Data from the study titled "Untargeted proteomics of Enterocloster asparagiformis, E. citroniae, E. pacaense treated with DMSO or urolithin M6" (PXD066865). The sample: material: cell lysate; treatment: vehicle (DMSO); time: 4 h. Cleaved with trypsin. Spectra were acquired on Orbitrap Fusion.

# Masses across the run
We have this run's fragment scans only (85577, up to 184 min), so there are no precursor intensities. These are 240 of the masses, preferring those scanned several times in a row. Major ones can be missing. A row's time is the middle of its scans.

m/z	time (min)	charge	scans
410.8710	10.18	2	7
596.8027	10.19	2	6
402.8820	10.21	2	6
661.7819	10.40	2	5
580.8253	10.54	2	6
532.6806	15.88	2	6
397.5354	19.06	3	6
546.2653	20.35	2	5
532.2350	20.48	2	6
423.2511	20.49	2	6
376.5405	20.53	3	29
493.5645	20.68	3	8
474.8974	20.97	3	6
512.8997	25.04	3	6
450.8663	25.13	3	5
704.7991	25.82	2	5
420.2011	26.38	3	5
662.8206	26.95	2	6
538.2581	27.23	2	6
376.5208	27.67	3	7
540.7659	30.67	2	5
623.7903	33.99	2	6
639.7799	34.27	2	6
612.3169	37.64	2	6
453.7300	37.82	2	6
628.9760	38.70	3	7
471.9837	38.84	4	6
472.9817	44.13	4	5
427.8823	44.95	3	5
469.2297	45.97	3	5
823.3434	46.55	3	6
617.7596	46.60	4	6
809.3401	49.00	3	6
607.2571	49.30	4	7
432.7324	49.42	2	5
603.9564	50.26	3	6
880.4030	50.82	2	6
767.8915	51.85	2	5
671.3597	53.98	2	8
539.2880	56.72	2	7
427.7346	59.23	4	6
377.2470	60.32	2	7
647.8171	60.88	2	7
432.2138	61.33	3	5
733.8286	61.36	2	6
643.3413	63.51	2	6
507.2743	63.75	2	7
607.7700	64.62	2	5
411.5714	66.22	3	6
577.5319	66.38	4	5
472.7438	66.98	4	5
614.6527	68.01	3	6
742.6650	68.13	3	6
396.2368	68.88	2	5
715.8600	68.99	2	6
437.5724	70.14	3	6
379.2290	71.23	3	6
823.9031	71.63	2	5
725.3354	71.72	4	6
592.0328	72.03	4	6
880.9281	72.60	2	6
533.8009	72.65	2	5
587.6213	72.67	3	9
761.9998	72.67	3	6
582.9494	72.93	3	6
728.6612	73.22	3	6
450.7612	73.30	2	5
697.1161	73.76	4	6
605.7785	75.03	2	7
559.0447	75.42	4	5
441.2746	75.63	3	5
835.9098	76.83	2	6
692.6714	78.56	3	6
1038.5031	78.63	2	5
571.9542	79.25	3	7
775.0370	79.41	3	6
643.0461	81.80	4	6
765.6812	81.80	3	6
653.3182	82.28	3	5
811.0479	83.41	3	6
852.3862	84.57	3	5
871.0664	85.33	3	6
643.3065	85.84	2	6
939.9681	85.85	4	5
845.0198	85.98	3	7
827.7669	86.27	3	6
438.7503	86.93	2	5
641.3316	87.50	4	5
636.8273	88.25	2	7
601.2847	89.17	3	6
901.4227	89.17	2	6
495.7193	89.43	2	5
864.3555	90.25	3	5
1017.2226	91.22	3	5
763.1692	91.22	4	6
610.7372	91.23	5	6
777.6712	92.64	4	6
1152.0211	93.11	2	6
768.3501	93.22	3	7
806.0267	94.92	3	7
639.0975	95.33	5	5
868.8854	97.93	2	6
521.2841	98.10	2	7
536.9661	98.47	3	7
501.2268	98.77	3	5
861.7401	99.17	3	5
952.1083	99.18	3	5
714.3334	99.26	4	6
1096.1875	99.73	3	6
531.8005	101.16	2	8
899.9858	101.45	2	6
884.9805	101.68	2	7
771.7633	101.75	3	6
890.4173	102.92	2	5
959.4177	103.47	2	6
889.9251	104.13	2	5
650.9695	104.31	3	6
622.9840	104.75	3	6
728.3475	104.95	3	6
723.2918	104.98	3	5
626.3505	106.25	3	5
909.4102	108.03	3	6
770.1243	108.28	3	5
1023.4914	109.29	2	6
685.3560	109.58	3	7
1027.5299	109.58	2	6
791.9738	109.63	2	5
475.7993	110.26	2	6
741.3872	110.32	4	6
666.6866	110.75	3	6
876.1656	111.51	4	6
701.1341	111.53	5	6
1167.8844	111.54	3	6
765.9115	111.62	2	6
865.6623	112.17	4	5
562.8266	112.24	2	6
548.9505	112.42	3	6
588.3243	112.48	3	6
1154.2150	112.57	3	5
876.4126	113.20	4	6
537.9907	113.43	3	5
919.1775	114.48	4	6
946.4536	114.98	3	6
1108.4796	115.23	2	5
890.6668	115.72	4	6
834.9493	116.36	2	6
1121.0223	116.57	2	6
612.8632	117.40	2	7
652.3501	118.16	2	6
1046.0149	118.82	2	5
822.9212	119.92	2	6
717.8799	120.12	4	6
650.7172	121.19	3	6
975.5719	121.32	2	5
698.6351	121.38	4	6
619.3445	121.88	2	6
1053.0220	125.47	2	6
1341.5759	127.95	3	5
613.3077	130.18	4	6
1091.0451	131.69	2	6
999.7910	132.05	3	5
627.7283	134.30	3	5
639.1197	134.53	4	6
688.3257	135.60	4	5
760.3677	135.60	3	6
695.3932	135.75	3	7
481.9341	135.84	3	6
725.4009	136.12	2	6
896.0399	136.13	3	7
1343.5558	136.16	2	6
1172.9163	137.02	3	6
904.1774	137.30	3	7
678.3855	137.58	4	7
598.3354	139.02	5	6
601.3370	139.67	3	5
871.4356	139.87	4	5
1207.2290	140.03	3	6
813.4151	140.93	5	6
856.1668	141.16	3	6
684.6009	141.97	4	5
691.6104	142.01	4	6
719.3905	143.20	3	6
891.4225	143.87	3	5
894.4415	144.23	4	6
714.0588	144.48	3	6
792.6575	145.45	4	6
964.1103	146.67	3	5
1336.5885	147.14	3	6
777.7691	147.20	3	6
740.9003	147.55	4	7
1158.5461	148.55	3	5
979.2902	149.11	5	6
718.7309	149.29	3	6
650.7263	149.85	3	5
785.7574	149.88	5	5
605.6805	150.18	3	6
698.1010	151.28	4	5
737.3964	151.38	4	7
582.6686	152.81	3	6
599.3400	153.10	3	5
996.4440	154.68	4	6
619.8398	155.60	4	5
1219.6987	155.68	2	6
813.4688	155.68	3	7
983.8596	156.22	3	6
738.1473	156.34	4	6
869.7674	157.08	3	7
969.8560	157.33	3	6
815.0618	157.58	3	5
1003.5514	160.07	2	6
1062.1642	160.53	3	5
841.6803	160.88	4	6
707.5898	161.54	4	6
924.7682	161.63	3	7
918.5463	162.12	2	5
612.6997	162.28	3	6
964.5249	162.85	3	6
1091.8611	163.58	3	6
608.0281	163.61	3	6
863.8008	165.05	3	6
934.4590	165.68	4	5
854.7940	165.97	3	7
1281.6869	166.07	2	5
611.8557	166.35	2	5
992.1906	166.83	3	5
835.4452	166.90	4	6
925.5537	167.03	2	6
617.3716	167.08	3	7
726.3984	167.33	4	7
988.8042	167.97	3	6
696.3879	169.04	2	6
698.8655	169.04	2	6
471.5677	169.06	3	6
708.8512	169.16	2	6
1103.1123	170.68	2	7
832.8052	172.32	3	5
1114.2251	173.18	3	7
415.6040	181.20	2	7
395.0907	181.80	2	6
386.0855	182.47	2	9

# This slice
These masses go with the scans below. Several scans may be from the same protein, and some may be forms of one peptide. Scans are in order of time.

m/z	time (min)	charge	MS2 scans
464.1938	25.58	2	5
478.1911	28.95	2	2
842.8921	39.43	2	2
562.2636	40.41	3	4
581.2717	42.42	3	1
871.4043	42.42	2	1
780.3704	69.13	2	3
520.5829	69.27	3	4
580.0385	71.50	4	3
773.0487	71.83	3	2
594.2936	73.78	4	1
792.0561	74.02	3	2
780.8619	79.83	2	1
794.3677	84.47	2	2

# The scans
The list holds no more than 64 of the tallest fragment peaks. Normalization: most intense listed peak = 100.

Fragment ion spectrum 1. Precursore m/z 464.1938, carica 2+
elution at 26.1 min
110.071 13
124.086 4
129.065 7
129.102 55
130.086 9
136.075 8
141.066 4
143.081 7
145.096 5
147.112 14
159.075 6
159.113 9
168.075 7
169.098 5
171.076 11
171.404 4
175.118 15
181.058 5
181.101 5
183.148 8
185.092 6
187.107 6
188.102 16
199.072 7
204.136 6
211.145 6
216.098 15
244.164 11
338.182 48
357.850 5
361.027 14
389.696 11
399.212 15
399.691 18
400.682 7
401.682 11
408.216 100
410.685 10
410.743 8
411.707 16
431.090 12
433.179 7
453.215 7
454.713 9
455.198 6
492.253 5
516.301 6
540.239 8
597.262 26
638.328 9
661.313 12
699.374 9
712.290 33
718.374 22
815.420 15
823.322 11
Best candidate: NTDGSDYR
Est. probability: 99%
From: Argininosuccinate lyase (GPL26_29645, A0AA41FMU1, Enterocloster citroniae)
Fragment ions:
110.071 13 = ?
124.086 4 = ?
129.065 7 = ?
129.102 55 = ?
130.086 9 = ?
136.075 8 = imm Y
141.066 4 = ?
143.081 7 = ?
145.096 5 = ?
147.112 14 = ?
159.075 6 = ?
159.113 9 = ?
168.075 7 = ?
169.098 5 = ?
171.076 11 = ?
171.404 4 = ?
175.118 15 = y1
181.058 5 = ?
181.101 5 = ?
183.148 8 = ?
185.092 6 = ?
187.107 6 = ?
188.102 16 = a2
199.072 7 = b2-NH3
204.136 6 = ?
211.145 6 = ?
216.098 15 = b2
244.164 11 = ?
338.182 48 = y2
357.850 5 = ?
361.027 14 = ?
389.696 11 = ?
399.212 15 = ?
399.691 18 = ?
400.682 7 = ?
401.682 11 = ?
408.216 100 = ?
410.685 10 = ?
410.743 8 = ?
411.707 16 = ?
431.090 12 = ?
433.179 7 = ?
453.215 7 = y3
454.713 9 = ?
455.198 6 = ?
492.253 5 = ?
516.301 6 = ?
540.239 8 = y4
597.262 26 = y5
638.328 9 = ?
661.313 12 = ?
699.374 9 = ?
712.290 33 = y6
718.374 22 = ?
815.420 15 = ?
823.322 11 = ?

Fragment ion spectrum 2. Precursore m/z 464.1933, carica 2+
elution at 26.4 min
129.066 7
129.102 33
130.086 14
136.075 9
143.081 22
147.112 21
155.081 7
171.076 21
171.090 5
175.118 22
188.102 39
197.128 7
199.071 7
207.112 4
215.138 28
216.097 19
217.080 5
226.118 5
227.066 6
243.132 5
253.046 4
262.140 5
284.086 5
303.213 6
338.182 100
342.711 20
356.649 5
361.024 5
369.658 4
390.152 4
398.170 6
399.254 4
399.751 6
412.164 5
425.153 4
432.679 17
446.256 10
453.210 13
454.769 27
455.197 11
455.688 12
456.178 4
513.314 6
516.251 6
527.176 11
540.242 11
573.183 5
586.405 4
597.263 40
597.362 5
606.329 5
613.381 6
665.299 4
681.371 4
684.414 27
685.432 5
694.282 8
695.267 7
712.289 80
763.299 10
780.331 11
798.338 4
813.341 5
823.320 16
Same precursor as scan 1 and at about the same time. Recurring here: scan 1's b2, y1, y2, y3, y4, y5 and y6.
Best candidate: NTDGSDYR
Est. probability: 99%
From: Argininosuccinate lyase (GPL26_29645, A0AA41FMU1, Enterocloster citroniae)
Fragment ions:
129.066 7 = ?
129.102 33 = ?
130.086 14 = ?
136.075 9 = imm Y
143.081 22 = ?
147.112 21 = ?
155.081 7 = ?
171.076 21 = ?
171.090 5 = ?
175.118 22 = y1
188.102 39 = a2
197.128 7 = ?
199.071 7 = b2-NH3
207.112 4 = ?
215.138 28 = ?
216.097 19 = b2
217.080 5 = internal-TD
226.118 5 = ?
227.066 6 = ?
243.132 5 = ?
253.046 4 = ?
262.140 5 = ?
284.086 5 = ?
303.213 6 = ?
338.182 100 = y2
342.711 20 = ?
356.649 5 = y6²⁺
361.024 5 = ?
369.658 4 = ?
390.152 4 = ?
398.170 6 = y7-H2O²⁺
399.254 4 = ?
399.751 6 = ?
412.164 5 = ?
425.153 4 = ?
432.679 17 = ?
446.256 10 = ?
453.210 13 = y3
454.769 27 = ?
455.197 11 = ?
455.688 12 = ?
456.178 4 = ?
513.314 6 = ?
516.251 6 = ?
527.176 11 = ?
540.242 11 = y4
573.183 5 = b6-NH3
586.405 4 = ?
597.263 40 = y5
597.362 5 = ?
606.329 5 = ?
613.381 6 = ?
665.299 4 = ?
681.371 4 = ?
684.414 27 = ?
685.432 5 = ?
694.282 8 = y6-H2O
695.267 7 = y6-NH3
712.289 80 = y6
763.299 10 = ?
780.331 11 = ?
798.338 4 = ?
813.341 5 = y7
823.320 16 = ?

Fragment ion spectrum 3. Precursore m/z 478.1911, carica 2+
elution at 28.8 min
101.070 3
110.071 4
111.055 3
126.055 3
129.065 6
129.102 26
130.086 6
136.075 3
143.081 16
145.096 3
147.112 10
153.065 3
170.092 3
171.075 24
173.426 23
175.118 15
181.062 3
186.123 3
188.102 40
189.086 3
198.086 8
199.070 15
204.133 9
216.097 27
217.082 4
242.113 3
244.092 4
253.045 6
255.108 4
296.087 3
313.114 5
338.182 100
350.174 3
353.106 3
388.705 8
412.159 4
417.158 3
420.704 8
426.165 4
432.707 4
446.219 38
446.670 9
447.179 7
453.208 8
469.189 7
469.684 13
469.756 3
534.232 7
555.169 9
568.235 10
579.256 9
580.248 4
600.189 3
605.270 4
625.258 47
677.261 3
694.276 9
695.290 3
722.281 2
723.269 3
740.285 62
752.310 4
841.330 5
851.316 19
Relative to scan 1, this peptide measures about 27.99 Da heavier. Recurring here: scan 1's b2, y1, y2 and y3. Moved by the same mass: that scan's y4 to 568.235, y5 to 625.258, y6 to 740.285.
Best candidate: NTDGS(fo)DYR
Est. probability: 90%
From: Argininosuccinate lyase (GPL26_29645, A0AA41FMU1, Enterocloster citroniae)
Fragment ions:
101.070 3 = ?
110.071 4 = ?
111.055 3 = ?
126.055 3 = ?
129.065 6 = ?
129.102 26 = ?
130.086 6 = ?
136.075 3 = imm Y
143.081 16 = ?
145.096 3 = ?
147.112 10 = ?
153.065 3 = ?
170.092 3 = ?
171.075 24 = ?
173.426 23 = ?
175.118 15 = y1
181.062 3 = ?
186.123 3 = ?
188.102 40 = a2
189.086 3 = internal-TD-CO
198.086 8 = b2-H2O
199.070 15 = b2-NH3
204.133 9 = ?
216.097 27 = b2
217.082 4 = internal-TD
242.113 3 = ?
244.092 4 = ?
253.045 6 = ?
255.108 4 = ?
296.087 3 = ?
313.114 5 = b3-H2O
338.182 100 = y2
350.174 3 = ?
353.106 3 = ?
388.705 8 = ?
412.159 4 = y7-H2O²⁺
417.158 3 = ?
420.704 8 = ?
426.165 4 = ?
432.707 4 = ?
446.219 38 = ?
446.670 9 = ?
447.179 7 = ?
453.208 8 = y3
469.189 7 = precursor-H2O²⁺
469.684 13 = ?
469.756 3 = ?
534.232 7 = ?
555.169 9 = ?
568.235 10 = y4
579.256 9 = ?
580.248 4 = ?
600.189 3 = b6-H2O
605.270 4 = ?
625.258 47 = y5
677.261 3 = ?
694.276 9 = ?
695.290 3 = ?
722.281 2 = ?
723.269 3 = ?
740.285 62 = y6
752.310 4 = ?
841.330 5 = y7
851.316 19 = ?

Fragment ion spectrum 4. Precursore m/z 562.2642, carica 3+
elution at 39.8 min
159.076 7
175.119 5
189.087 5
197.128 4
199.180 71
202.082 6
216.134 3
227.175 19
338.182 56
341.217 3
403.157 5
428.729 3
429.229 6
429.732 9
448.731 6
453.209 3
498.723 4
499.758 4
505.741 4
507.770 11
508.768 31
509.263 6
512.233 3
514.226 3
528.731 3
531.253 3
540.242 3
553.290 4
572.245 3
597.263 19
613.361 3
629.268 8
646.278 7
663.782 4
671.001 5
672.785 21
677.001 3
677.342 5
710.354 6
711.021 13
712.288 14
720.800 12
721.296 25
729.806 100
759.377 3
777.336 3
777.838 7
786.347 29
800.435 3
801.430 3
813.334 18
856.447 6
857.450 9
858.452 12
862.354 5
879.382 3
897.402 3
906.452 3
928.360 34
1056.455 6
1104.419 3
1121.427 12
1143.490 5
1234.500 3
Compared with scan 1, this peptide measures about 757.40 Da heavier. The peaks in common include that scan's y1, y2, y3, y4, y5 and y6.
Best candidate: IINSNSKN(deam)TDGSDYR
Est. probability: 99%
From: Argininosuccinate lyase (GPL26_29645, A0AA41FMU1, Enterocloster citroniae)
Fragment ions:
159.076 7 = ?
175.119 5 = y1
189.087 5 = ?
197.128 4 = ?
199.180 71 = a2
202.082 6 = internal-NS
216.134 3 = internal-SK
227.175 19 = b2
338.182 56 = y2
341.217 3 = b3
403.157 5 = internal-NSNS
428.729 3 = ?
429.229 6 = ?
429.732 9 = ?
448.731 6 = ?
453.209 3 = y3
498.723 4 = ?
499.758 4 = ?
505.741 4 = ?
507.770 11 = ?
508.768 31 = ?
509.263 6 = ?
512.233 3 = ?
514.226 3 = ?
528.731 3 = y9²⁺
531.253 3 = ?
540.242 3 = y4
553.290 4 = ?
572.245 3 = y10²⁺
597.263 19 = y5
613.361 3 = ?
629.268 8 = y11²⁺
646.278 7 = ?
663.782 4 = y12-H2O²⁺
671.001 5 = ?
672.785 21 = y12²⁺
677.001 3 = ?
677.342 5 = ?
710.354 6 = ?
711.021 13 = ?
712.288 14 = y6
720.800 12 = y13-H2O²⁺
721.296 25 = y13-NH3²⁺
729.806 100 = y13²⁺
759.377 3 = ?
777.336 3 = y14-H2O²⁺
777.838 7 = y14-NH3²⁺
786.347 29 = y14²⁺
800.435 3 = ?
801.430 3 = ?
813.334 18 = y7
856.447 6 = ?
857.450 9 = ?
858.452 12 = ?
862.354 5 = ?
879.382 3 = ?
897.402 3 = ?
906.452 3 = ?
928.360 34 = y8
1056.455 6 = y9
1104.419 3 = ?
1121.427 12 = ?
1143.490 5 = y10
1234.500 3 = ?

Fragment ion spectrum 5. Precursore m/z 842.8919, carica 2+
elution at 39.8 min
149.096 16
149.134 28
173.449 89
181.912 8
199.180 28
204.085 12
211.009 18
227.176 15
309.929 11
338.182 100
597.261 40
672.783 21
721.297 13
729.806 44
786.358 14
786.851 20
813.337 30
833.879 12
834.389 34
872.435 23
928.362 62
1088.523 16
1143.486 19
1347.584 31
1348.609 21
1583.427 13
The same neutral mass as scan 4, at another charge and at about the same time. The peaks in common include scan 4's y2, y5, y7, y8, y10, y12²⁺, y13²⁺ and y14²⁺.
Best candidate: IINSNSKN(deam)TDGSDYR
Est. probability: 99%
From: Argininosuccinate lyase (GPL26_29645, A0AA41FMU1, Enterocloster citroniae)
Fragment ions:
149.096 16 = ?
149.134 28 = ?
173.449 89 = ?
181.912 8 = ?
199.180 28 = a2
204.085 12 = ?
211.009 18 = ?
227.176 15 = b2
309.929 11 = ?
338.182 100 = y2
597.261 40 = y5
672.783 21 = y12²⁺
721.297 13 = y13-NH3²⁺
729.806 44 = y13²⁺
786.358 14 = y14²⁺
786.851 20 = ?
813.337 30 = y7
833.879 12 = precursor-H2O²⁺
834.389 34 = precursor-NH3²⁺
872.435 23 = b8
928.362 62 = y8
1088.523 16 = b10
1143.486 19 = y10
1347.584 31 = b13
1348.609 21 = ?
1583.427 13 = ?

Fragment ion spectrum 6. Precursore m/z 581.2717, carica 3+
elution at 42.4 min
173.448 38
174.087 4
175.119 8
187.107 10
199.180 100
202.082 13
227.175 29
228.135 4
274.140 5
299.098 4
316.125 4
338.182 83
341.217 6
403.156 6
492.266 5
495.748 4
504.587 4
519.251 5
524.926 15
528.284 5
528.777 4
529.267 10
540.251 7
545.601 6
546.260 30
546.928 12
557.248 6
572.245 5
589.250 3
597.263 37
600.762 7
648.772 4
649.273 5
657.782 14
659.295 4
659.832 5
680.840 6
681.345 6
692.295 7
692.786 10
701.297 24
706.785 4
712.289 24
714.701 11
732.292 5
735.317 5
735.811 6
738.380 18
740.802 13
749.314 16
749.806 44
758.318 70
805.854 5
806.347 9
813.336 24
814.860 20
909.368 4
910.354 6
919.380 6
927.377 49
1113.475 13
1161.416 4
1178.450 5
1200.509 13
Compared with scan 4, the neutral mass is about 57.02 Da heavier. The peaks in common include that scan's b2, b3, y1, y2, y5, y6 and y7. Shifted by that mass, divided by the ion's charge: that scan's y9 to 1113.475, y9²⁺ to 557.248, y10 to 1200.509, y10²⁺ to 600.762, y11²⁺ to 657.782.
Best candidate: IINSNSK(cm)NTDGSDYR
Est. probability: 75%
From: Argininosuccinate lyase (GPL26_29645, A0AA41FMU1, Enterocloster citroniae), if the peptide is right
Fragment ions:
173.448 38 = ?
174.087 4 = internal-NS-CO
175.119 8 = y1
187.107 10 = ?
199.180 100 = a2
202.082 13 = internal-NS
227.175 29 = b2
228.135 4 = internal-IN
274.140 5 = internal-SK(cm)
299.098 4 = ?
316.125 4 = internal-NSN
338.182 83 = y2
341.217 6 = b3
403.156 6 = internal-NSNS
492.266 5 = ?
495.748 4 = ?
504.587 4 = ?
519.251 5 = ?
524.926 15 = ?
528.284 5 = ?
528.777 4 = ?
529.267 10 = ?
540.251 7 = ?
545.601 6 = ?
546.260 30 = ?
546.928 12 = ?
557.248 6 = y9²⁺
572.245 5 = ?
589.250 3 = ?
597.263 37 = y5
600.762 7 = y10²⁺
648.772 4 = y11-H2O²⁺
649.273 5 = y11-NH3²⁺
657.782 14 = y11²⁺
659.295 4 = ?
659.832 5 = ?
680.840 6 = ?
681.345 6 = ?
692.295 7 = y12-H2O²⁺
692.786 10 = y12-NH3²⁺
701.297 24 = y12²⁺
706.785 4 = ?
712.289 24 = y6
714.701 11 = ?
732.292 5 = ?
735.317 5 = ?
735.811 6 = ?
738.380 18 = ?
740.802 13 = ?
749.314 16 = y13-H2O²⁺
749.806 44 = y13-NH3²⁺
758.318 70 = y13²⁺
805.854 5 = y14-H2O²⁺
806.347 9 = y14-NH3²⁺
813.336 24 = y7
814.860 20 = y14²⁺
909.368 4 = y8-H2O
910.354 6 = y8-NH3
919.380 6 = ?
927.377 49 = y8
1113.475 13 = y9
1161.416 4 = ?
1178.450 5 = ?
1200.509 13 = y10

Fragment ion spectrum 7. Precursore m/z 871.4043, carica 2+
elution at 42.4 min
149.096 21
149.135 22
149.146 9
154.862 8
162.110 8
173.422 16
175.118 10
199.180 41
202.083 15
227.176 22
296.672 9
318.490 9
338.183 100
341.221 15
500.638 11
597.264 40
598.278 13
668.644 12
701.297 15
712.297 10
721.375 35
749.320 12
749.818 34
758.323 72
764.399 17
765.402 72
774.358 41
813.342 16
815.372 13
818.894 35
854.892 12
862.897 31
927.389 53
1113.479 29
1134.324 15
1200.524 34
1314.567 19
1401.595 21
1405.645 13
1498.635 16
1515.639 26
Against scan 4, this peptide measures about 57.02 Da heavier. Recurring here: that scan's b2, b3, y1, y2, y5, y6 and y7. Shifted by that mass, divided by the ion's charge: scan 4's y9 to 1113.479, y10 to 1200.524, y12²⁺ to 701.297, y13²⁺ to 758.323.
Best candidate: IINSNSK(cm)NTDGSDYR
Est. probability: 75%
From: Argininosuccinate lyase (GPL26_29645, A0AA41FMU1, Enterocloster citroniae), if the peptide is right
Fragment ions:
149.096 21 = ?
149.135 22 = ?
149.146 9 = ?
154.862 8 = ?
162.110 8 = ?
173.422 16 = ?
175.118 10 = y1
199.180 41 = a2
202.083 15 = internal-NS
227.176 22 = b2
296.672 9 = ?
318.490 9 = ?
338.183 100 = y2
341.221 15 = b3
500.638 11 = ?
597.264 40 = y5
598.278 13 = ?
668.644 12 = ?
701.297 15 = y12²⁺
712.297 10 = y6
721.375 35 = ?
749.320 12 = y13-H2O²⁺
749.818 34 = y13-NH3²⁺
758.323 72 = y13²⁺
764.399 17 = ?
765.402 72 = ?
774.358 41 = ?
813.342 16 = y7
815.372 13 = ?
818.894 35 = ?
854.892 12 = ?
862.897 31 = precursor-NH3²⁺
927.389 53 = y8
1113.479 29 = y9
1134.324 15 = ?
1200.524 34 = y10
1314.567 19 = y11
1401.595 21 = y12
1405.645 13 = ?
1498.635 16 = y13-NH3
1515.639 26 = y13

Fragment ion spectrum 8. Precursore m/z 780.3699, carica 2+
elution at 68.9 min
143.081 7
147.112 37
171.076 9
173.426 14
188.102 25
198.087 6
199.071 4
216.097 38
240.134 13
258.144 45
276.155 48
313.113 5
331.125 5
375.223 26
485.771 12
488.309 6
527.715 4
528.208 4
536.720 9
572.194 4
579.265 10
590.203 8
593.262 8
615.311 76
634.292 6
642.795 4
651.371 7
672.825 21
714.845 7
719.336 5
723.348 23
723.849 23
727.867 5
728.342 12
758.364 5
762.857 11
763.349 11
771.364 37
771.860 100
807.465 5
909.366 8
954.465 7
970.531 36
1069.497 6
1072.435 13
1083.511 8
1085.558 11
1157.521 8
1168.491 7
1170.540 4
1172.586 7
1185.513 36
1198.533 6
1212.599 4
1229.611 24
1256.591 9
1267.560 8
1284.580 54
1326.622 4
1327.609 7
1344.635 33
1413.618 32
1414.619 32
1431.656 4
Relative to scan 1, the neutral mass is about 632.35 Da heavier. Shared peaks include that scan's b2. Moved by the same mass: scan 1's y1 to 807.465 (y6 here), y2 to 970.531 (y7 here), y3 to 1085.558 (y8 here), y4 to 1172.586 (y9 here), y5 to 1229.611 (y10 here).
Best candidate: NTDGSDYRYLVEK
Est. probability: 99%
From: Argininosuccinate lyase (GPL26_29645, A0AA41FMU1, Enterocloster citroniae)
Fragment ions:
143.081 7 = ?
147.112 37 = y1
171.076 9 = ?
173.426 14 = ?
188.102 25 = a2
198.087 6 = b2-H2O
199.071 4 = b2-NH3
216.097 38 = b2
240.134 13 = ?
258.144 45 = y2-H2O
276.155 48 = y2
313.113 5 = b3-H2O
331.125 5 = b3
375.223 26 = y3
485.771 12 = y7²⁺
488.309 6 = y4
527.715 4 = b9-H2O²⁺
528.208 4 = b9-NH3²⁺
536.720 9 = b9²⁺
572.194 4 = b6-H2O
579.265 10 = ?
590.203 8 = b6
593.262 8 = b10²⁺
615.311 76 = y10²⁺
634.292 6 = ?
642.795 4 = b11²⁺
651.371 7 = y5
672.825 21 = y11²⁺
714.845 7 = ?
719.336 5 = ?
723.348 23 = y12²⁺
723.849 23 = y12²⁺ M+1
727.867 5 = ?
728.342 12 = ?
758.364 5 = ?
762.857 11 = ?
763.349 11 = ?
771.364 37 = precursor-H2O²⁺
771.860 100 = precursor-NH3²⁺
807.465 5 = y6
909.366 8 = b8
954.465 7 = ?
970.531 36 = y7
1069.497 6 = ?
1072.435 13 = b9
1083.511 8 = ?
1085.558 11 = y8
1157.521 8 = a10
1168.491 7 = b10-NH3
1170.540 4 = ?
1172.586 7 = y9
1185.513 36 = b10
1198.533 6 = ?
1212.599 4 = y10-NH3
1229.611 24 = y10
1256.591 9 = a11
1267.560 8 = b11-NH3
1284.580 54 = b11
1326.622 4 = y11-H2O
1327.609 7 = y11-NH3
1344.635 33 = y11
1413.618 32 = b12
1414.619 32 = b12 M+1
1431.656 4 = ?

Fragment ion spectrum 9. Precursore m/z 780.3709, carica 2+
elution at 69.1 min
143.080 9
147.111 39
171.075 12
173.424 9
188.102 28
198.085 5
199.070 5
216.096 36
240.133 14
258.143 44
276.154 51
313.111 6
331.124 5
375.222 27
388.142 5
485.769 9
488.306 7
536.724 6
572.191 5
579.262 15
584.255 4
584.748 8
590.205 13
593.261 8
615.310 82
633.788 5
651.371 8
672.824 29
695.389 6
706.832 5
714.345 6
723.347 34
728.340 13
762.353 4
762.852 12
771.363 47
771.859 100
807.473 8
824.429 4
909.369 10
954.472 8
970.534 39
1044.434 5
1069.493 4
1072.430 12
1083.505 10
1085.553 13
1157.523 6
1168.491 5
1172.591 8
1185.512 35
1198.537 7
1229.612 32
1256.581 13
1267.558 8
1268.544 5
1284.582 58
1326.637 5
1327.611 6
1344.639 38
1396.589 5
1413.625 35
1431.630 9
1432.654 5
Same precursor as scan 8 and at about the same time. The peaks in common include scan 8's y7²⁺, y8, y9, y10, y10²⁺, y11, y11²⁺ and y12²⁺.
Best candidate: NTDGSDYRYLVEK
Est. probability: 99%
From: Argininosuccinate lyase (GPL26_29645, A0AA41FMU1, Enterocloster citroniae)
Fragment ions:
143.080 9 = ?
147.111 39 = y1
171.075 12 = ?
173.424 9 = ?
188.102 28 = a2
198.085 5 = b2-H2O
199.070 5 = b2-NH3
216.096 36 = b2
240.133 14 = ?
258.143 44 = y2-H2O
276.154 51 = y2
313.111 6 = b3-H2O
331.124 5 = b3
375.222 27 = y3
388.142 5 = b4
485.769 9 = y7²⁺
488.306 7 = y4
536.724 6 = b9²⁺
572.191 5 = b6-H2O
579.262 15 = ?
584.255 4 = b10-H2O²⁺
584.748 8 = b10-NH3²⁺
590.205 13 = b6
593.261 8 = b10²⁺
615.310 82 = y10²⁺
633.788 5 = b11-H2O²⁺
651.371 8 = y5
672.824 29 = y11²⁺
695.389 6 = ?
706.832 5 = ?
714.345 6 = y12-H2O²⁺
723.347 34 = y12²⁺
728.340 13 = ?
762.353 4 = ?
762.852 12 = ?
771.363 47 = precursor-H2O²⁺
771.859 100 = precursor-NH3²⁺
807.473 8 = y6
824.429 4 = ?
909.369 10 = b8
954.472 8 = ?
970.534 39 = y7
1044.434 5 = a9
1069.493 4 = ?
1072.430 12 = b9
1083.505 10 = ?
1085.553 13 = y8
1157.523 6 = a10
1168.491 5 = b10-NH3
1172.591 8 = y9
1185.512 35 = b10
1198.537 7 = ?
1229.612 32 = y10
1256.581 13 = a11
1267.558 8 = b11-NH3
1268.544 5 = ?
1284.582 58 = b11
1326.637 5 = y11-H2O
1327.611 6 = y11-NH3
1344.639 38 = y11
1396.589 5 = b12-NH3
1413.625 35 = b12
1431.630 9 = ?
1432.654 5 = ?

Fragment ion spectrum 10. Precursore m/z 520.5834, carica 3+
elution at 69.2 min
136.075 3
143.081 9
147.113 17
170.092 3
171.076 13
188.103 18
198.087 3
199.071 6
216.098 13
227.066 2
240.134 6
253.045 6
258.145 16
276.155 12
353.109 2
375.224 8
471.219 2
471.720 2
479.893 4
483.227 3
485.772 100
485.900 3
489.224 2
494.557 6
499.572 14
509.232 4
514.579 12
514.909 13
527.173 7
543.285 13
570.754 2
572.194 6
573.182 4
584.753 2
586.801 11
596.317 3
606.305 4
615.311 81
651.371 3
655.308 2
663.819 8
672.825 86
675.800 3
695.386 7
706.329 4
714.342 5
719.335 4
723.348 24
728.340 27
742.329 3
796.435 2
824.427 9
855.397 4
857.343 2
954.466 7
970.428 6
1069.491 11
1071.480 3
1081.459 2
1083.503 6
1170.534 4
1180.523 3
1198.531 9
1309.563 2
The same neutral mass as scan 9, in a different charge state and at about the same time. The peaks in common include that scan's y1, y2, y3, y5, y7²⁺, y10²⁺, y11²⁺ and y12²⁺.
Best candidate: NTDGSDYRYLVEK
Est. probability: 99%
From: Argininosuccinate lyase (GPL26_29645, A0AA41FMU1, Enterocloster citroniae)
Fragment ions:
136.075 3 = imm Y
143.081 9 = ?
147.113 17 = y1
170.092 3 = ?
171.076 13 = ?
188.103 18 = a2
198.087 3 = b2-H2O
199.071 6 = b2-NH3
216.098 13 = b2
227.066 2 = ?
240.134 6 = ?
253.045 6 = ?
258.145 16 = y2-H2O
276.155 12 = y2
353.109 2 = ?
375.224 8 = y3
471.219 2 = ?
471.720 2 = ?
479.893 4 = ?
483.227 3 = ?
485.772 100 = y7²⁺
485.900 3 = ?
489.224 2 = ?
494.557 6 = ?
499.572 14 = ?
509.232 4 = ?
514.579 12 = precursor-H2O³⁺
514.909 13 = precursor-NH3³⁺
527.173 7 = ?
543.285 13 = y8²⁺
570.754 2 = ?
572.194 6 = b6-H2O
573.182 4 = b6-NH3
584.753 2 = b10-NH3²⁺
586.801 11 = y9²⁺
596.317 3 = internal-YRYL
606.305 4 = y10-H2O²⁺
615.311 81 = y10²⁺
651.371 3 = y5
655.308 2 = ?
663.819 8 = y11-H2O²⁺
672.825 86 = y11²⁺
675.800 3 = ?
695.386 7 = ?
706.329 4 = ?
714.342 5 = y12-H2O²⁺
719.335 4 = ?
723.348 24 = y12²⁺
728.340 27 = ?
742.329 3 = ?
796.435 2 = ?
824.427 9 = ?
855.397 4 = ?
857.343 2 = ?
954.466 7 = ?
970.428 6 = ?
1069.491 11 = ?
1071.480 3 = ?
1081.459 2 = ?
1083.503 6 = ?
1170.534 4 = ?
1180.523 3 = ?
1198.531 9 = ?
1309.563 2 = ?

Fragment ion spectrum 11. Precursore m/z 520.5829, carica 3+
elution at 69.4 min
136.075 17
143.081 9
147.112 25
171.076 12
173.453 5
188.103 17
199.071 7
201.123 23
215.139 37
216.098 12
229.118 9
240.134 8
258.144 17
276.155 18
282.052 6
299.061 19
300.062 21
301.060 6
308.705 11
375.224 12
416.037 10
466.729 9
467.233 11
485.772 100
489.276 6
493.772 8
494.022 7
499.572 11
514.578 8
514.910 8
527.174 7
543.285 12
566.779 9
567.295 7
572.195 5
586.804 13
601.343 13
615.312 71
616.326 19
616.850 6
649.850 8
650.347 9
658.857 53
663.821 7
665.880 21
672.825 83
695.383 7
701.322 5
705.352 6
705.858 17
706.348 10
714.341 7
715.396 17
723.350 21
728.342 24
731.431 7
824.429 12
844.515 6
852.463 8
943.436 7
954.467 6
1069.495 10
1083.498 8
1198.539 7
Same neutral mass as scan 9, at another charge and at about the same time. The peaks in common include scan 9's b2, y1, y2, y3, y7²⁺, y10²⁺, y11²⁺ and y12²⁺.
Best candidate: NTDGSDYRYLVEK
Est. probability: 99%
From: Argininosuccinate lyase (GPL26_29645, A0AA41FMU1, Enterocloster citroniae)
Fragment ions:
136.075 17 = imm Y
143.081 9 = ?
147.112 25 = y1
171.076 12 = ?
173.453 5 = ?
188.103 17 = a2
199.071 7 = b2-NH3
201.123 23 = internal-VE-CO
215.139 37 = ?
216.098 12 = b2
229.118 9 = internal-VE
240.134 8 = ?
258.144 17 = y2-H2O
276.155 18 = y2
282.052 6 = ?
299.061 19 = ?
300.062 21 = ?
301.060 6 = ?
308.705 11 = ?
375.224 12 = y3
416.037 10 = ?
466.729 9 = ?
467.233 11 = ?
485.772 100 = y7²⁺
489.276 6 = ?
493.772 8 = ?
494.022 7 = ?
499.572 11 = ?
514.578 8 = precursor-H2O³⁺
514.910 8 = precursor-NH3³⁺
527.174 7 = ?
543.285 12 = y8²⁺
566.779 9 = ?
567.295 7 = ?
572.195 5 = b6-H2O
586.804 13 = y9²⁺
601.343 13 = ?
615.312 71 = y10²⁺
616.326 19 = ?
616.850 6 = ?
649.850 8 = ?
650.347 9 = ?
658.857 53 = ?
663.821 7 = y11-H2O²⁺
665.880 21 = ?
672.825 83 = y11²⁺
695.383 7 = ?
701.322 5 = ?
705.352 6 = ?
705.858 17 = ?
706.348 10 = ?
714.341 7 = y12-H2O²⁺
715.396 17 = ?
723.350 21 = y12²⁺
728.342 24 = ?
731.431 7 = ?
824.429 12 = ?
844.515 6 = ?
852.463 8 = ?
943.436 7 = ?
954.467 6 = ?
1069.495 10 = ?
1083.498 8 = ?
1198.539 7 = ?

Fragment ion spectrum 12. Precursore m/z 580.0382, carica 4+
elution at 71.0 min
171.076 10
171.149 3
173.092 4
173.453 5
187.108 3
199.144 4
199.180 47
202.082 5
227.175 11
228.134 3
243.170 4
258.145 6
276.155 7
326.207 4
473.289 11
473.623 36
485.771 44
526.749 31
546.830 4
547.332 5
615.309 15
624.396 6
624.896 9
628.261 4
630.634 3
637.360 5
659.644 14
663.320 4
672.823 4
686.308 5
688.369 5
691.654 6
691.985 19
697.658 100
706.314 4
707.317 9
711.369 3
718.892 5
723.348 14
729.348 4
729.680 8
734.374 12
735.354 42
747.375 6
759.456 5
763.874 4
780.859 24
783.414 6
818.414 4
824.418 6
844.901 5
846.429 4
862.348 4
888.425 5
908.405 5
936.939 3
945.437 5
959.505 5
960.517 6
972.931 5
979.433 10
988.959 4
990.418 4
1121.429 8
Relative to scan 4, the neutral mass is about 632.35 Da heavier. Shared peaks include scan 4's b2. Shifted by that mass, divided by the ion's charge: that scan's y9²⁺ to 844.901 (y14²⁺ here), y10²⁺ to 888.425 (y15²⁺ here), y12²⁺ to 988.959 (y17²⁺ here).
Best candidate: IINSNSKN(deam)TDGSDYRYLVEK
Est. probability: 98%
From: Argininosuccinate lyase (GPL26_29645, A0AA41FMU1, Enterocloster citroniae)
Fragment ions:
171.076 10 = ?
171.149 3 = ?
173.092 4 = ?
173.453 5 = ?
187.108 3 = ?
199.144 4 = ?
199.180 47 = a2
202.082 5 = internal-NS
227.175 11 = b2
228.134 3 = internal-IN
243.170 4 = ?
258.145 6 = y2-H2O
276.155 7 = y2
326.207 4 = ?
473.289 11 = ?
473.623 36 = ?
485.771 44 = y7²⁺
526.749 31 = ?
546.830 4 = ?
547.332 5 = ?
615.309 15 = y10²⁺
624.396 6 = ?
624.896 9 = ?
628.261 4 = ?
630.634 3 = y16³⁺
637.360 5 = ?
659.644 14 = y17³⁺
663.320 4 = ?
672.823 4 = y11²⁺
686.308 5 = ?
688.369 5 = ?
691.654 6 = ?
691.985 19 = ?
697.658 100 = y18³⁺
706.314 4 = ?
707.317 9 = ?
711.369 3 = ?
718.892 5 = ?
723.348 14 = y12²⁺
729.348 4 = ?
729.680 8 = ?
734.374 12 = ?
735.354 42 = y19³⁺
747.375 6 = ?
759.456 5 = ?
763.874 4 = ?
780.859 24 = y13²⁺
783.414 6 = ?
818.414 4 = ?
824.418 6 = ?
844.901 5 = y14²⁺
846.429 4 = ?
862.348 4 = ?
888.425 5 = y15²⁺
908.405 5 = ?
936.939 3 = y16-NH3²⁺
945.437 5 = ?
959.505 5 = ?
960.517 6 = ?
972.931 5 = ?
979.433 10 = ?
988.959 4 = y17²⁺
990.418 4 = ?
1121.429 8 = ?

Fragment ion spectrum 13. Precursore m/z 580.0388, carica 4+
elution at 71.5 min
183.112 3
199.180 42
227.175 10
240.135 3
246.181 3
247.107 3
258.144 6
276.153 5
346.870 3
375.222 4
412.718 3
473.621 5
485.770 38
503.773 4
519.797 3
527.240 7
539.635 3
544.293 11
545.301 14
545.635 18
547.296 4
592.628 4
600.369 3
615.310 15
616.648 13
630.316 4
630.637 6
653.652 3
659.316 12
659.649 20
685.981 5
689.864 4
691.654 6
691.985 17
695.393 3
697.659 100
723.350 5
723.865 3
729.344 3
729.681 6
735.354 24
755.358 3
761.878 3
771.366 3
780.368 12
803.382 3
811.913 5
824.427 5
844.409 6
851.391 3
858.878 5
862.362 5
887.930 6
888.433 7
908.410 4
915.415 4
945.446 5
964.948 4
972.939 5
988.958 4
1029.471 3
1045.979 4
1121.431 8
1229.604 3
Same precursor as scan 12. A modification may sit on another residue here, which would move the fragments between the two sites. The peaks in common include that scan's y7²⁺, y10²⁺, y12²⁺, y16³⁺, y17²⁺, y17³⁺, y18³⁺ and y19³⁺.
Best candidate: IINSN(deam)SKNTDGSDYRYLVEK
Est. probability: 95%
From: Argininosuccinate lyase (GPL26_29645, A0AA41FMU1, Enterocloster citroniae)
Fragment ions:
183.112 3 = ?
199.180 42 = a2
227.175 10 = b2
240.135 3 = ?
246.181 3 = ?
247.107 3 = ?
258.144 6 = y2-H2O
276.153 5 = y2
346.870 3 = ?
375.222 4 = y3
412.718 3 = ?
473.621 5 = ?
485.770 38 = y7²⁺
503.773 4 = ?
519.797 3 = ?
527.240 7 = ?
539.635 3 = ?
544.293 11 = ?
545.301 14 = ?
545.635 18 = ?
547.296 4 = ?
592.628 4 = ?
600.369 3 = ?
615.310 15 = y10²⁺
616.648 13 = ?
630.316 4 = b6
630.637 6 = y16³⁺
653.652 3 = ?
659.316 12 = ?
659.649 20 = y17³⁺
685.981 5 = ?
689.864 4 = ?
691.654 6 = ?
691.985 17 = ?
695.393 3 = ?
697.659 100 = y18³⁺
723.350 5 = y12²⁺
723.865 3 = ?
729.344 3 = ?
729.681 6 = ?
735.354 24 = y19³⁺
755.358 3 = ?
761.878 3 = ?
771.366 3 = y13-H2O²⁺
780.368 12 = y13²⁺
803.382 3 = ?
811.913 5 = ?
824.427 5 = ?
844.409 6 = y14²⁺
851.391 3 = ?
858.878 5 = ?
862.362 5 = ?
887.930 6 = y15²⁺
888.433 7 = y15²⁺ M+1
908.410 4 = ?
915.415 4 = b16²⁺
945.446 5 = y16²⁺
964.948 4 = ?
972.939 5 = ?
988.958 4 = y17²⁺
1029.471 3 = ?
1045.979 4 = y18²⁺
1121.431 8 = ?
1229.604 3 = y10

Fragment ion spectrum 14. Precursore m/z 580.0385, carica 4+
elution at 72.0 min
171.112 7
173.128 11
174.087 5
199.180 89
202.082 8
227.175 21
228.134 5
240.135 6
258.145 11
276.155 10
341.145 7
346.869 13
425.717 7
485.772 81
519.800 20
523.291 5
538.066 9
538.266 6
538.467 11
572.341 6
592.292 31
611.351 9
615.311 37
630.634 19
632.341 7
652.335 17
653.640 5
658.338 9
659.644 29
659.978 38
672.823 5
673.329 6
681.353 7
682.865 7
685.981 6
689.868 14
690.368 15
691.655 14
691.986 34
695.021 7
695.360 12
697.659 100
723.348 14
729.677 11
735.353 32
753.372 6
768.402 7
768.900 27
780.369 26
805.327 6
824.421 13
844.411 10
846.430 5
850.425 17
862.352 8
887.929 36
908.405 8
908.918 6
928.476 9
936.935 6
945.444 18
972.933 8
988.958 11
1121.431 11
Same precursor as scan 12. A modification may sit on another residue here, which would move the fragments between the two sites. The peaks in common include that scan's y10²⁺, y11²⁺, y12²⁺, y16³⁺, y17²⁺, y17³⁺, y18³⁺ and y19³⁺.
Best candidate: IINSN(deam)SKNTDGSDYRYLVEK
Est. probability: 95%
From: Argininosuccinate lyase (GPL26_29645, A0AA41FMU1, Enterocloster citroniae)
Fragment ions:
171.112 7 = ?
173.128 11 = ?
174.087 5 = internal-NS-CO
199.180 89 = a2
202.082 8 = internal-NS
227.175 21 = b2
228.134 5 = internal-IN
240.135 6 = ?
258.145 11 = y2-H2O
276.155 10 = y2
341.145 7 = ?
346.869 13 = ?
425.717 7 = ?
485.772 81 = y7²⁺
519.800 20 = ?
523.291 5 = ?
538.066 9 = ?
538.266 6 = ?
538.467 11 = ?
572.341 6 = ?
592.292 31 = y15³⁺
611.351 9 = ?
615.311 37 = y10²⁺
630.634 19 = y16³⁺
632.341 7 = ?
652.335 17 = ?
653.640 5 = ?
658.338 9 = ?
659.644 29 = y17³⁺
659.978 38 = y17³⁺ M+1
672.823 5 = y11²⁺
673.329 6 = y11²⁺ M+1
681.353 7 = ?
682.865 7 = ?
685.981 6 = ?
689.868 14 = ?
690.368 15 = ?
691.655 14 = ?
691.986 34 = ?
695.021 7 = ?
695.360 12 = ?
697.659 100 = y18³⁺
723.348 14 = y12²⁺
729.677 11 = ?
735.353 32 = y19³⁺
753.372 6 = ?
768.402 7 = ?
768.900 27 = ?
780.369 26 = y13²⁺
805.327 6 = ?
824.421 13 = ?
844.411 10 = y14²⁺
846.430 5 = ?
850.425 17 = ?
862.352 8 = ?
887.929 36 = y15²⁺
908.405 8 = ?
908.918 6 = ?
928.476 9 = ?
936.935 6 = y16-NH3²⁺
945.444 18 = y16²⁺
972.933 8 = ?
988.958 11 = y17²⁺
1121.431 11 = ?

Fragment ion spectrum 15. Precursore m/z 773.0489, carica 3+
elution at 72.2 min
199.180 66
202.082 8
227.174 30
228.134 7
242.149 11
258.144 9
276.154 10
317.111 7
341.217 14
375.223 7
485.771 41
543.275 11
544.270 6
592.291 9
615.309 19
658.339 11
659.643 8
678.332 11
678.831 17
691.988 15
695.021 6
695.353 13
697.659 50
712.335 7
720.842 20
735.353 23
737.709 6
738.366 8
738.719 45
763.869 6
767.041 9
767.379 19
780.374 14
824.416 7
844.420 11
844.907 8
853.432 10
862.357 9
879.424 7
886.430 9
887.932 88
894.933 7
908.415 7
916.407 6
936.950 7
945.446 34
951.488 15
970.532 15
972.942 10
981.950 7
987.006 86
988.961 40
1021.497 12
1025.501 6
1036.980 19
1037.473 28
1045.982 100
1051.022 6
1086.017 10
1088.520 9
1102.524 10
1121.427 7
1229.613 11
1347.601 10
The same neutral mass as scan 14, in a different charge state and at about the same time. Shared peaks include that scan's y13²⁺, y14²⁺, y15²⁺, y16²⁺, y17²⁺, y17³⁺, y18³⁺ and y19³⁺.
Best candidate: IINSN(deam)SKNTDGSDYRYLVEK
Est. probability: 99%
From: Argininosuccinate lyase (GPL26_29645, A0AA41FMU1, Enterocloster citroniae)
Fragment ions:
199.180 66 = a2
202.082 8 = internal-NS
227.174 30 = b2
228.134 7 = internal-IN
242.149 11 = ?
258.144 9 = y2-H2O
276.154 10 = y2
317.111 7 = internal-NSN(deam)
341.217 14 = b3
375.223 7 = y3
485.771 41 = y7²⁺
543.275 11 = b5
544.270 6 = ?
592.291 9 = ?
615.309 19 = y10²⁺
658.339 11 = ?
659.643 8 = y17³⁺
678.332 11 = ?
678.831 17 = ?
691.988 15 = ?
695.021 6 = ?
695.353 13 = ?
697.659 50 = y18³⁺
712.335 7 = ?
720.842 20 = ?
735.353 23 = y19³⁺
737.709 6 = ?
738.366 8 = ?
738.719 45 = ?
763.869 6 = ?
767.041 9 = precursor-H2O³⁺
767.379 19 = precursor-H2O³⁺ M+1
780.374 14 = y13²⁺
824.416 7 = ?
844.420 11 = y14²⁺
844.907 8 = ?
853.432 10 = ?
862.357 9 = ?
879.424 7 = y15-NH3²⁺
886.430 9 = ?
887.932 88 = y15²⁺
894.933 7 = ?
908.415 7 = ?
916.407 6 = ?
936.950 7 = ?
945.446 34 = y16²⁺
951.488 15 = ?
970.532 15 = y7
972.942 10 = ?
981.950 7 = ?
987.006 86 = ?
988.961 40 = y17²⁺
1021.497 12 = b18²⁺
1025.501 6 = ?
1036.980 19 = y18-H2O²⁺
1037.473 28 = y18-NH3²⁺
1045.982 100 = y18²⁺
1051.022 6 = ?
1086.017 10 = b19²⁺
1088.520 9 = b10
1102.524 10 = y19²⁺
1121.427 7 = ?
1229.613 11 = y10
1347.601 10 = b13

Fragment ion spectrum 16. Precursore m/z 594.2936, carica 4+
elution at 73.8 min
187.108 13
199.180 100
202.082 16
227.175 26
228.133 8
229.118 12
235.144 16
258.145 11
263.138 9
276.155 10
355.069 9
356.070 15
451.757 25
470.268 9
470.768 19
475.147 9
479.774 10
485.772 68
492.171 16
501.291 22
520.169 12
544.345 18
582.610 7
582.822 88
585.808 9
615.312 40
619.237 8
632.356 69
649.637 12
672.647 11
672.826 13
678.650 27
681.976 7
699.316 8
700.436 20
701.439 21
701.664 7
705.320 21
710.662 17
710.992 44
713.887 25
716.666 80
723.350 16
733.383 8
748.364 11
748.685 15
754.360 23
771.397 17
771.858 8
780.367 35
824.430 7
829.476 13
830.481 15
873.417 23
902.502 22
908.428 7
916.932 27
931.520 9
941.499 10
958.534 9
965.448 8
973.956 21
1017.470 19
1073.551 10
Relative to scan 13, this peptide measures about 57.02 Da heavier. Recurring here: that scan's b2, y2, y7²⁺, y10²⁺, y12²⁺ and y13²⁺. Moved by the same mass, divided by the ion's charge: scan 13's y16²⁺ to 973.956, y16³⁺ to 649.637, y17²⁺ to 1017.470, y17³⁺ to 678.650, y18³⁺ to 716.666.
Best candidate: IINSNSK(cm)NTDGSDYRYLVEK
Est. probability: 75%
From: Argininosuccinate lyase (GPL26_29645, A0AA41FMU1, Enterocloster citroniae), if the peptide is right
Fragment ions:
187.108 13 = ?
199.180 100 = a2
202.082 16 = internal-NS
227.175 26 = b2
228.133 8 = internal-IN
229.118 12 = internal-VE
235.144 16 = ?
258.145 11 = y2-H2O
263.138 9 = ?
276.155 10 = y2
355.069 9 = ?
356.070 15 = ?
451.757 25 = ?
470.268 9 = ?
470.768 19 = ?
475.147 9 = ?
479.774 10 = ?
485.772 68 = y7²⁺
492.171 16 = ?
501.291 22 = ?
520.169 12 = ?
544.345 18 = ?
582.610 7 = y14³⁺
582.822 88 = ?
585.808 9 = ?
615.312 40 = y10²⁺
619.237 8 = ?
632.356 69 = ?
649.637 12 = y16³⁺
672.647 11 = ?
672.826 13 = y11²⁺
678.650 27 = y17³⁺
681.976 7 = ?
699.316 8 = ?
700.436 20 = ?
701.439 21 = ?
701.664 7 = ?
705.320 21 = ?
710.662 17 = ?
710.992 44 = ?
713.887 25 = ?
716.666 80 = y18³⁺
723.350 16 = y12²⁺
733.383 8 = ?
748.364 11 = ?
748.685 15 = ?
754.360 23 = y19³⁺
771.397 17 = ?
771.858 8 = y13-NH3²⁺
780.367 35 = y13²⁺
824.430 7 = ?
829.476 13 = ?
830.481 15 = ?
873.417 23 = y14²⁺
902.502 22 = ?
908.428 7 = y15-NH3²⁺
916.932 27 = y15²⁺
931.520 9 = ?
941.499 10 = ?
958.534 9 = ?
965.448 8 = y16-NH3²⁺
973.956 21 = y16²⁺
1017.470 19 = y17²⁺
1073.551 10 = ?

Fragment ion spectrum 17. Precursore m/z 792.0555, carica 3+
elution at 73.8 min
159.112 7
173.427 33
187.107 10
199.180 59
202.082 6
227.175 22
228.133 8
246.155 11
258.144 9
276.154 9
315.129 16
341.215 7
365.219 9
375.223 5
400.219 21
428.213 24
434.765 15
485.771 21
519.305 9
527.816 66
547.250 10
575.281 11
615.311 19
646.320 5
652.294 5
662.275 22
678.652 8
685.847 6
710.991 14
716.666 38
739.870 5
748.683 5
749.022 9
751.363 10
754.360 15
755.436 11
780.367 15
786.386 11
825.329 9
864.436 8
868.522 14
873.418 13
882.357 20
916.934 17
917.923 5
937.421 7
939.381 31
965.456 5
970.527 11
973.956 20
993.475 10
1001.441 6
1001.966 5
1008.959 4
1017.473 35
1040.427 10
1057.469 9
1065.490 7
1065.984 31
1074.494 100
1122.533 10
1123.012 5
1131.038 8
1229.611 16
Against scan 13, this peptide measures about 57.02 Da heavier. Shared peaks include scan 13's b2, y2, y3, y7²⁺, y10, y10²⁺ and y13²⁺. Shifted by that mass, divided by the ion's charge: that scan's y16²⁺ to 973.956, y17²⁺ to 1017.473, y17³⁺ to 678.652, y18²⁺ to 1074.494, y18³⁺ to 716.666.
Best candidate: IINSNSK(cm)NTDGSDYRYLVEK
Est. probability: 75%
From: Argininosuccinate lyase (GPL26_29645, A0AA41FMU1, Enterocloster citroniae), if the peptide is right
Fragment ions:
159.112 7 = ?
173.427 33 = ?
187.107 10 = ?
199.180 59 = a2
202.082 6 = internal-NS
227.175 22 = b2
228.133 8 = internal-IN
246.155 11 = ?
258.144 9 = y2-H2O
276.154 9 = y2
315.129 16 = ?
341.215 7 = b3
365.219 9 = ?
375.223 5 = y3
400.219 21 = ?
428.213 24 = ?
434.765 15 = ?
485.771 21 = y7²⁺
519.305 9 = ?
527.816 66 = ?
547.250 10 = ?
575.281 11 = ?
615.311 19 = y10²⁺
646.320 5 = ?
652.294 5 = ?
662.275 22 = ?
678.652 8 = y17³⁺
685.847 6 = ?
710.991 14 = ?
716.666 38 = y18³⁺
739.870 5 = ?
748.683 5 = ?
749.022 9 = ?
751.363 10 = ?
754.360 15 = y19³⁺
755.436 11 = ?
780.367 15 = y13²⁺
786.386 11 = ?
825.329 9 = ?
864.436 8 = ?
868.522 14 = ?
873.418 13 = y14²⁺
882.357 20 = ?
916.934 17 = y15²⁺
917.923 5 = ?
937.421 7 = ?
939.381 31 = ?
965.456 5 = ?
970.527 11 = y7
973.956 20 = y16²⁺
993.475 10 = ?
1001.441 6 = ?
1001.966 5 = ?
1008.959 4 = y17-NH3²⁺
1017.473 35 = y17²⁺
1040.427 10 = ?
1057.469 9 = ?
1065.490 7 = y18-H2O²⁺
1065.984 31 = y18-NH3²⁺
1074.494 100 = y18²⁺
1122.533 10 = ?
1123.012 5 = ?
1131.038 8 = y19²⁺
1229.611 16 = y10

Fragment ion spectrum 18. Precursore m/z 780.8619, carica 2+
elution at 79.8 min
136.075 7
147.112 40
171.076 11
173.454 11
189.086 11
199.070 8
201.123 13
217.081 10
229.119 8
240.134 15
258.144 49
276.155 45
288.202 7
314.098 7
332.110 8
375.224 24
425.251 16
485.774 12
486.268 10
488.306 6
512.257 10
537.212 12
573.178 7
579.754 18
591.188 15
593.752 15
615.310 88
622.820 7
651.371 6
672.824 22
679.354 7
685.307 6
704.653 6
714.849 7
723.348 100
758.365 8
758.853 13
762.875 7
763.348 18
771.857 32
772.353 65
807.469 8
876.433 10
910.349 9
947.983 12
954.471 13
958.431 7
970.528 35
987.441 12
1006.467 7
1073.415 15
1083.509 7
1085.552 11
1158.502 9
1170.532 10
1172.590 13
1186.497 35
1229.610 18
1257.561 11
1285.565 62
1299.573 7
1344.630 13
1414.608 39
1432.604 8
Compared with scan 10, the neutral mass is about 0.98 Da heavier. Recurring here: that scan's y1, y2, y3, y5, y7²⁺, y10²⁺, y11²⁺ and y12²⁺. Moved by the same mass: that scan's b2 to 217.081.
Best candidate: N(deam)TDGSDYRYLVEK
Est. probability: 99%
From: Argininosuccinate lyase (GPL26_29645, A0AA41FMU1, Enterocloster citroniae)
Fragment ions:
136.075 7 = imm Y
147.112 40 = y1
171.076 11 = ?
173.454 11 = ?
189.086 11 = a2
199.070 8 = b2-H2O
201.123 13 = internal-VE-CO
217.081 10 = b2
229.119 8 = internal-VE
240.134 15 = ?
258.144 49 = y2-H2O
276.155 45 = y2
288.202 7 = ?
314.098 7 = b3-H2O
332.110 8 = b3
375.224 24 = y3
425.251 16 = ?
485.774 12 = y7²⁺
486.268 10 = ?
488.306 6 = y4
512.257 10 = ?
537.212 12 = b9²⁺
573.178 7 = b6-H2O
579.754 18 = ?
591.188 15 = b6
593.752 15 = b10²⁺
615.310 88 = y10²⁺
622.820 7 = ?
651.371 6 = y5
672.824 22 = y11²⁺
679.354 7 = ?
685.307 6 = ?
704.653 6 = ?
714.849 7 = ?
723.348 100 = y12²⁺
758.365 8 = ?
758.853 13 = ?
762.875 7 = ?
763.348 18 = ?
771.857 32 = precursor-H2O²⁺
772.353 65 = precursor-NH3²⁺
807.469 8 = y6
876.433 10 = ?
910.349 9 = b8
947.983 12 = ?
954.471 13 = ?
958.431 7 = ?
970.528 35 = y7
987.441 12 = ?
1006.467 7 = ?
1073.415 15 = b9
1083.509 7 = ?
1085.552 11 = y8
1158.502 9 = a10
1170.532 10 = ?
1172.590 13 = y9
1186.497 35 = b10
1229.610 18 = y10
1257.561 11 = ?
1285.565 62 = b11
1299.573 7 = ?
1344.630 13 = y11
1414.608 39 = b12
1432.604 8 = ?

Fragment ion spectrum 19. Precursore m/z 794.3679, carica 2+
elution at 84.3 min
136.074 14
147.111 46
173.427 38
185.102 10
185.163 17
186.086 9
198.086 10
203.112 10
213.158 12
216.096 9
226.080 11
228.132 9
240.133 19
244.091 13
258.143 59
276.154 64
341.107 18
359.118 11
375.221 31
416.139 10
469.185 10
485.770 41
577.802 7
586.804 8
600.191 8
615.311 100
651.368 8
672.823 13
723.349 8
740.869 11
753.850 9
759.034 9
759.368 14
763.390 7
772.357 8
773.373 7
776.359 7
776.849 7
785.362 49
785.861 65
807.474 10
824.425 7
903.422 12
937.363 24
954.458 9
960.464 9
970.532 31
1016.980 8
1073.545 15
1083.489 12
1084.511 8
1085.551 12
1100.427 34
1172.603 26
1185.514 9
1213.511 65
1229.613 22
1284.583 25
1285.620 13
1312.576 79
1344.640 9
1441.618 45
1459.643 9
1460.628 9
Relative to scan 10, the neutral mass is about 27.99 Da heavier. Recurring here: scan 10's y2, y3, y5, y7²⁺, y9²⁺, y10²⁺, y11²⁺ and y12²⁺. Moved by the same mass: that scan's b2 to 244.091.
Best candidate: (fo)-NTDGSDYRYLVEK
Est. probability: 85%
From: Argininosuccinate lyase (GPL26_29645, A0AA41FMU1, Enterocloster citroniae)
Fragment ions:
136.074 14 = imm Y
147.111 46 = y1
173.427 38 = ?
185.102 10 = ?
185.163 17 = internal-LV-CO
186.086 9 = ?
198.086 10 = ?
203.112 10 = ?
213.158 12 = internal-LV
216.096 9 = a2
226.080 11 = b2-H2O
228.132 9 = ?
240.133 19 = ?
244.091 13 = b2
258.143 59 = y2-H2O
276.154 64 = y2
341.107 18 = b3-H2O
359.118 11 = b3
375.221 31 = y3
416.139 10 = b4
469.185 10 = b8²⁺
485.770 41 = y7²⁺
577.802 7 = y9-H2O²⁺
586.804 8 = y9²⁺
600.191 8 = b6-H2O
615.311 100 = y10²⁺
651.368 8 = y5
672.823 13 = y11²⁺
723.349 8 = y12²⁺
740.869 11 = ?
753.850 9 = ?
759.034 9 = ?
759.368 14 = ?
763.390 7 = ?
772.357 8 = ?
773.373 7 = ?
776.359 7 = ?
776.849 7 = ?
785.362 49 = precursor-H2O²⁺
785.861 65 = precursor-NH3²⁺
807.474 10 = y6
824.425 7 = ?
903.422 12 = ?
937.363 24 = b8
954.458 9 = ?
960.464 9 = ?
970.532 31 = y7
1016.980 8 = ?
1073.545 15 = ?
1083.489 12 = ?
1084.511 8 = ?
1085.551 12 = y8
1100.427 34 = b9
1172.603 26 = y9
1185.514 9 = a10
1213.511 65 = b10
1229.613 22 = y10
1284.583 25 = a11
1285.620 13 = ?
1312.576 79 = b11
1344.640 9 = y11
1441.618 45 = b12
1459.643 9 = ?
1460.628 9 = ?

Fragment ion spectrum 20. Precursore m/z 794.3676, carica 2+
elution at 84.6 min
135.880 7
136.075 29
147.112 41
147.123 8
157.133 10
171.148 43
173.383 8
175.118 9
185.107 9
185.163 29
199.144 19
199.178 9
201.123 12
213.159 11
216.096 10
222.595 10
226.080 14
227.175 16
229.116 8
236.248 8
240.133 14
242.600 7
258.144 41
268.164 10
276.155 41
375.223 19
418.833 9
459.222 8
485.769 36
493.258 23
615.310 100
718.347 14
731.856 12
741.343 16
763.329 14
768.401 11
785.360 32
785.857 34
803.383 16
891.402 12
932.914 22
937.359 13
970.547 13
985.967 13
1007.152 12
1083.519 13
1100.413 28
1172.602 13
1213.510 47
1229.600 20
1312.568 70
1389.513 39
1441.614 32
Same precursor as scan 19 and at about the same time. The peaks in common include scan 19's b12, y1, y2, y3, y7²⁺, y9, y10 and y10²⁺.
Best candidate: (fo)-NTDGSDYRYLVEK
Est. probability: 80%
Other possibilities: NT(fo)DGSDYRYLVEK (5%)
From: Argininosuccinate lyase (GPL26_29645, A0AA41FMU1, Enterocloster citroniae)
Fragment ions (top candidate):
135.880 7 = ?
136.075 29 = imm Y
147.112 41 = y1
147.123 8 = ?
157.133 10 = ?
171.148 43 = ?
173.383 8 = ?
175.118 9 = ?
185.107 9 = ?
185.163 29 = internal-LV-CO
199.144 19 = ?
199.178 9 = ?
201.123 12 = internal-VE-CO
213.159 11 = internal-LV
216.096 10 = a2
222.595 10 = ?
226.080 14 = b2-H2O
227.175 16 = ?
229.116 8 = internal-VE
236.248 8 = ?
240.133 14 = ?
242.600 7 = ?
258.144 41 = y2-H2O
268.164 10 = ?
276.155 41 = y2
375.223 19 = y3
418.833 9 = ?
459.222 8 = ?
485.769 36 = y7²⁺
493.258 23 = ?
615.310 100 = y10²⁺
718.347 14 = ?
731.856 12 = ?
741.343 16 = ?
763.329 14 = ?
768.401 11 = ?
785.360 32 = precursor-H2O²⁺
785.857 34 = precursor-NH3²⁺
803.383 16 = ?
891.402 12 = ?
932.914 22 = ?
937.359 13 = b8
970.547 13 = ?
985.967 13 = ?
1007.152 12 = ?
1083.519 13 = ?
1100.413 28 = b9
1172.602 13 = y9
1213.510 47 = b10
1229.600 20 = y10
1312.568 70 = b11
1389.513 39 = ?
1441.614 32 = b12

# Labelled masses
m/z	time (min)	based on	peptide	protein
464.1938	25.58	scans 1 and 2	NTDGSDYR	Argininosuccinate lyase (A0AA41FMU1)
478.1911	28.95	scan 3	NTDGS(fo)DYR	Argininosuccinate lyase (A0AA41FMU1)
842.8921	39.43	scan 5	IINSNSKN(deam)TDGSDYR	Argininosuccinate lyase (A0AA41FMU1)
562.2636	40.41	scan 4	IINSNSKN(deam)TDGSDYR	Argininosuccinate lyase (A0AA41FMU1)
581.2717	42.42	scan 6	IINSNSK(cm)NTDGSDYR (uncertain)	Argininosuccinate lyase (A0AA41FMU1), if the peptide is right
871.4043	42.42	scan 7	IINSNSK(cm)NTDGSDYR (uncertain)	Argininosuccinate lyase (A0AA41FMU1), if the peptide is right
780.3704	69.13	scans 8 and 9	NTDGSDYRYLVEK	Argininosuccinate lyase (A0AA41FMU1)
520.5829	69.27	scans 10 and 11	NTDGSDYRYLVEK	Argininosuccinate lyase (A0AA41FMU1)
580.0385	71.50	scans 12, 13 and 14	IINSNSKN(deam)TDGSDYRYLVEK	Argininosuccinate lyase (A0AA41FMU1)
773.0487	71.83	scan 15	IINSN(deam)SKNTDGSDYRYLVEK	Argininosuccinate lyase (A0AA41FMU1)
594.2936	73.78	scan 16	IINSNSK(cm)NTDGSDYRYLVEK (uncertain)	Argininosuccinate lyase (A0AA41FMU1), if the peptide is right
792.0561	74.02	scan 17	IINSNSK(cm)NTDGSDYRYLVEK (uncertain)	Argininosuccinate lyase (A0AA41FMU1), if the peptide is right
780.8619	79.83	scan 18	N(deam)TDGSDYRYLVEK	Argininosuccinate lyase (A0AA41FMU1)
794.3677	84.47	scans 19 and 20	(fo)-NTDGSDYRYLVEK	Argininosuccinate lyase (A0AA41FMU1)

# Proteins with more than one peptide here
- Scans 1, 2, 3, 4, 5, 8, 9, 10, 11, 12, 13, 14, 15, 18, 19 and 20: 4 peptides of Argininosuccinate lyase (GPL26_29645, A0AA41FMU1, Enterocloster citroniae). These scans cover residues 513-532 of its 543 residues. Scans 6, 7, 16 and 17 may belong here too.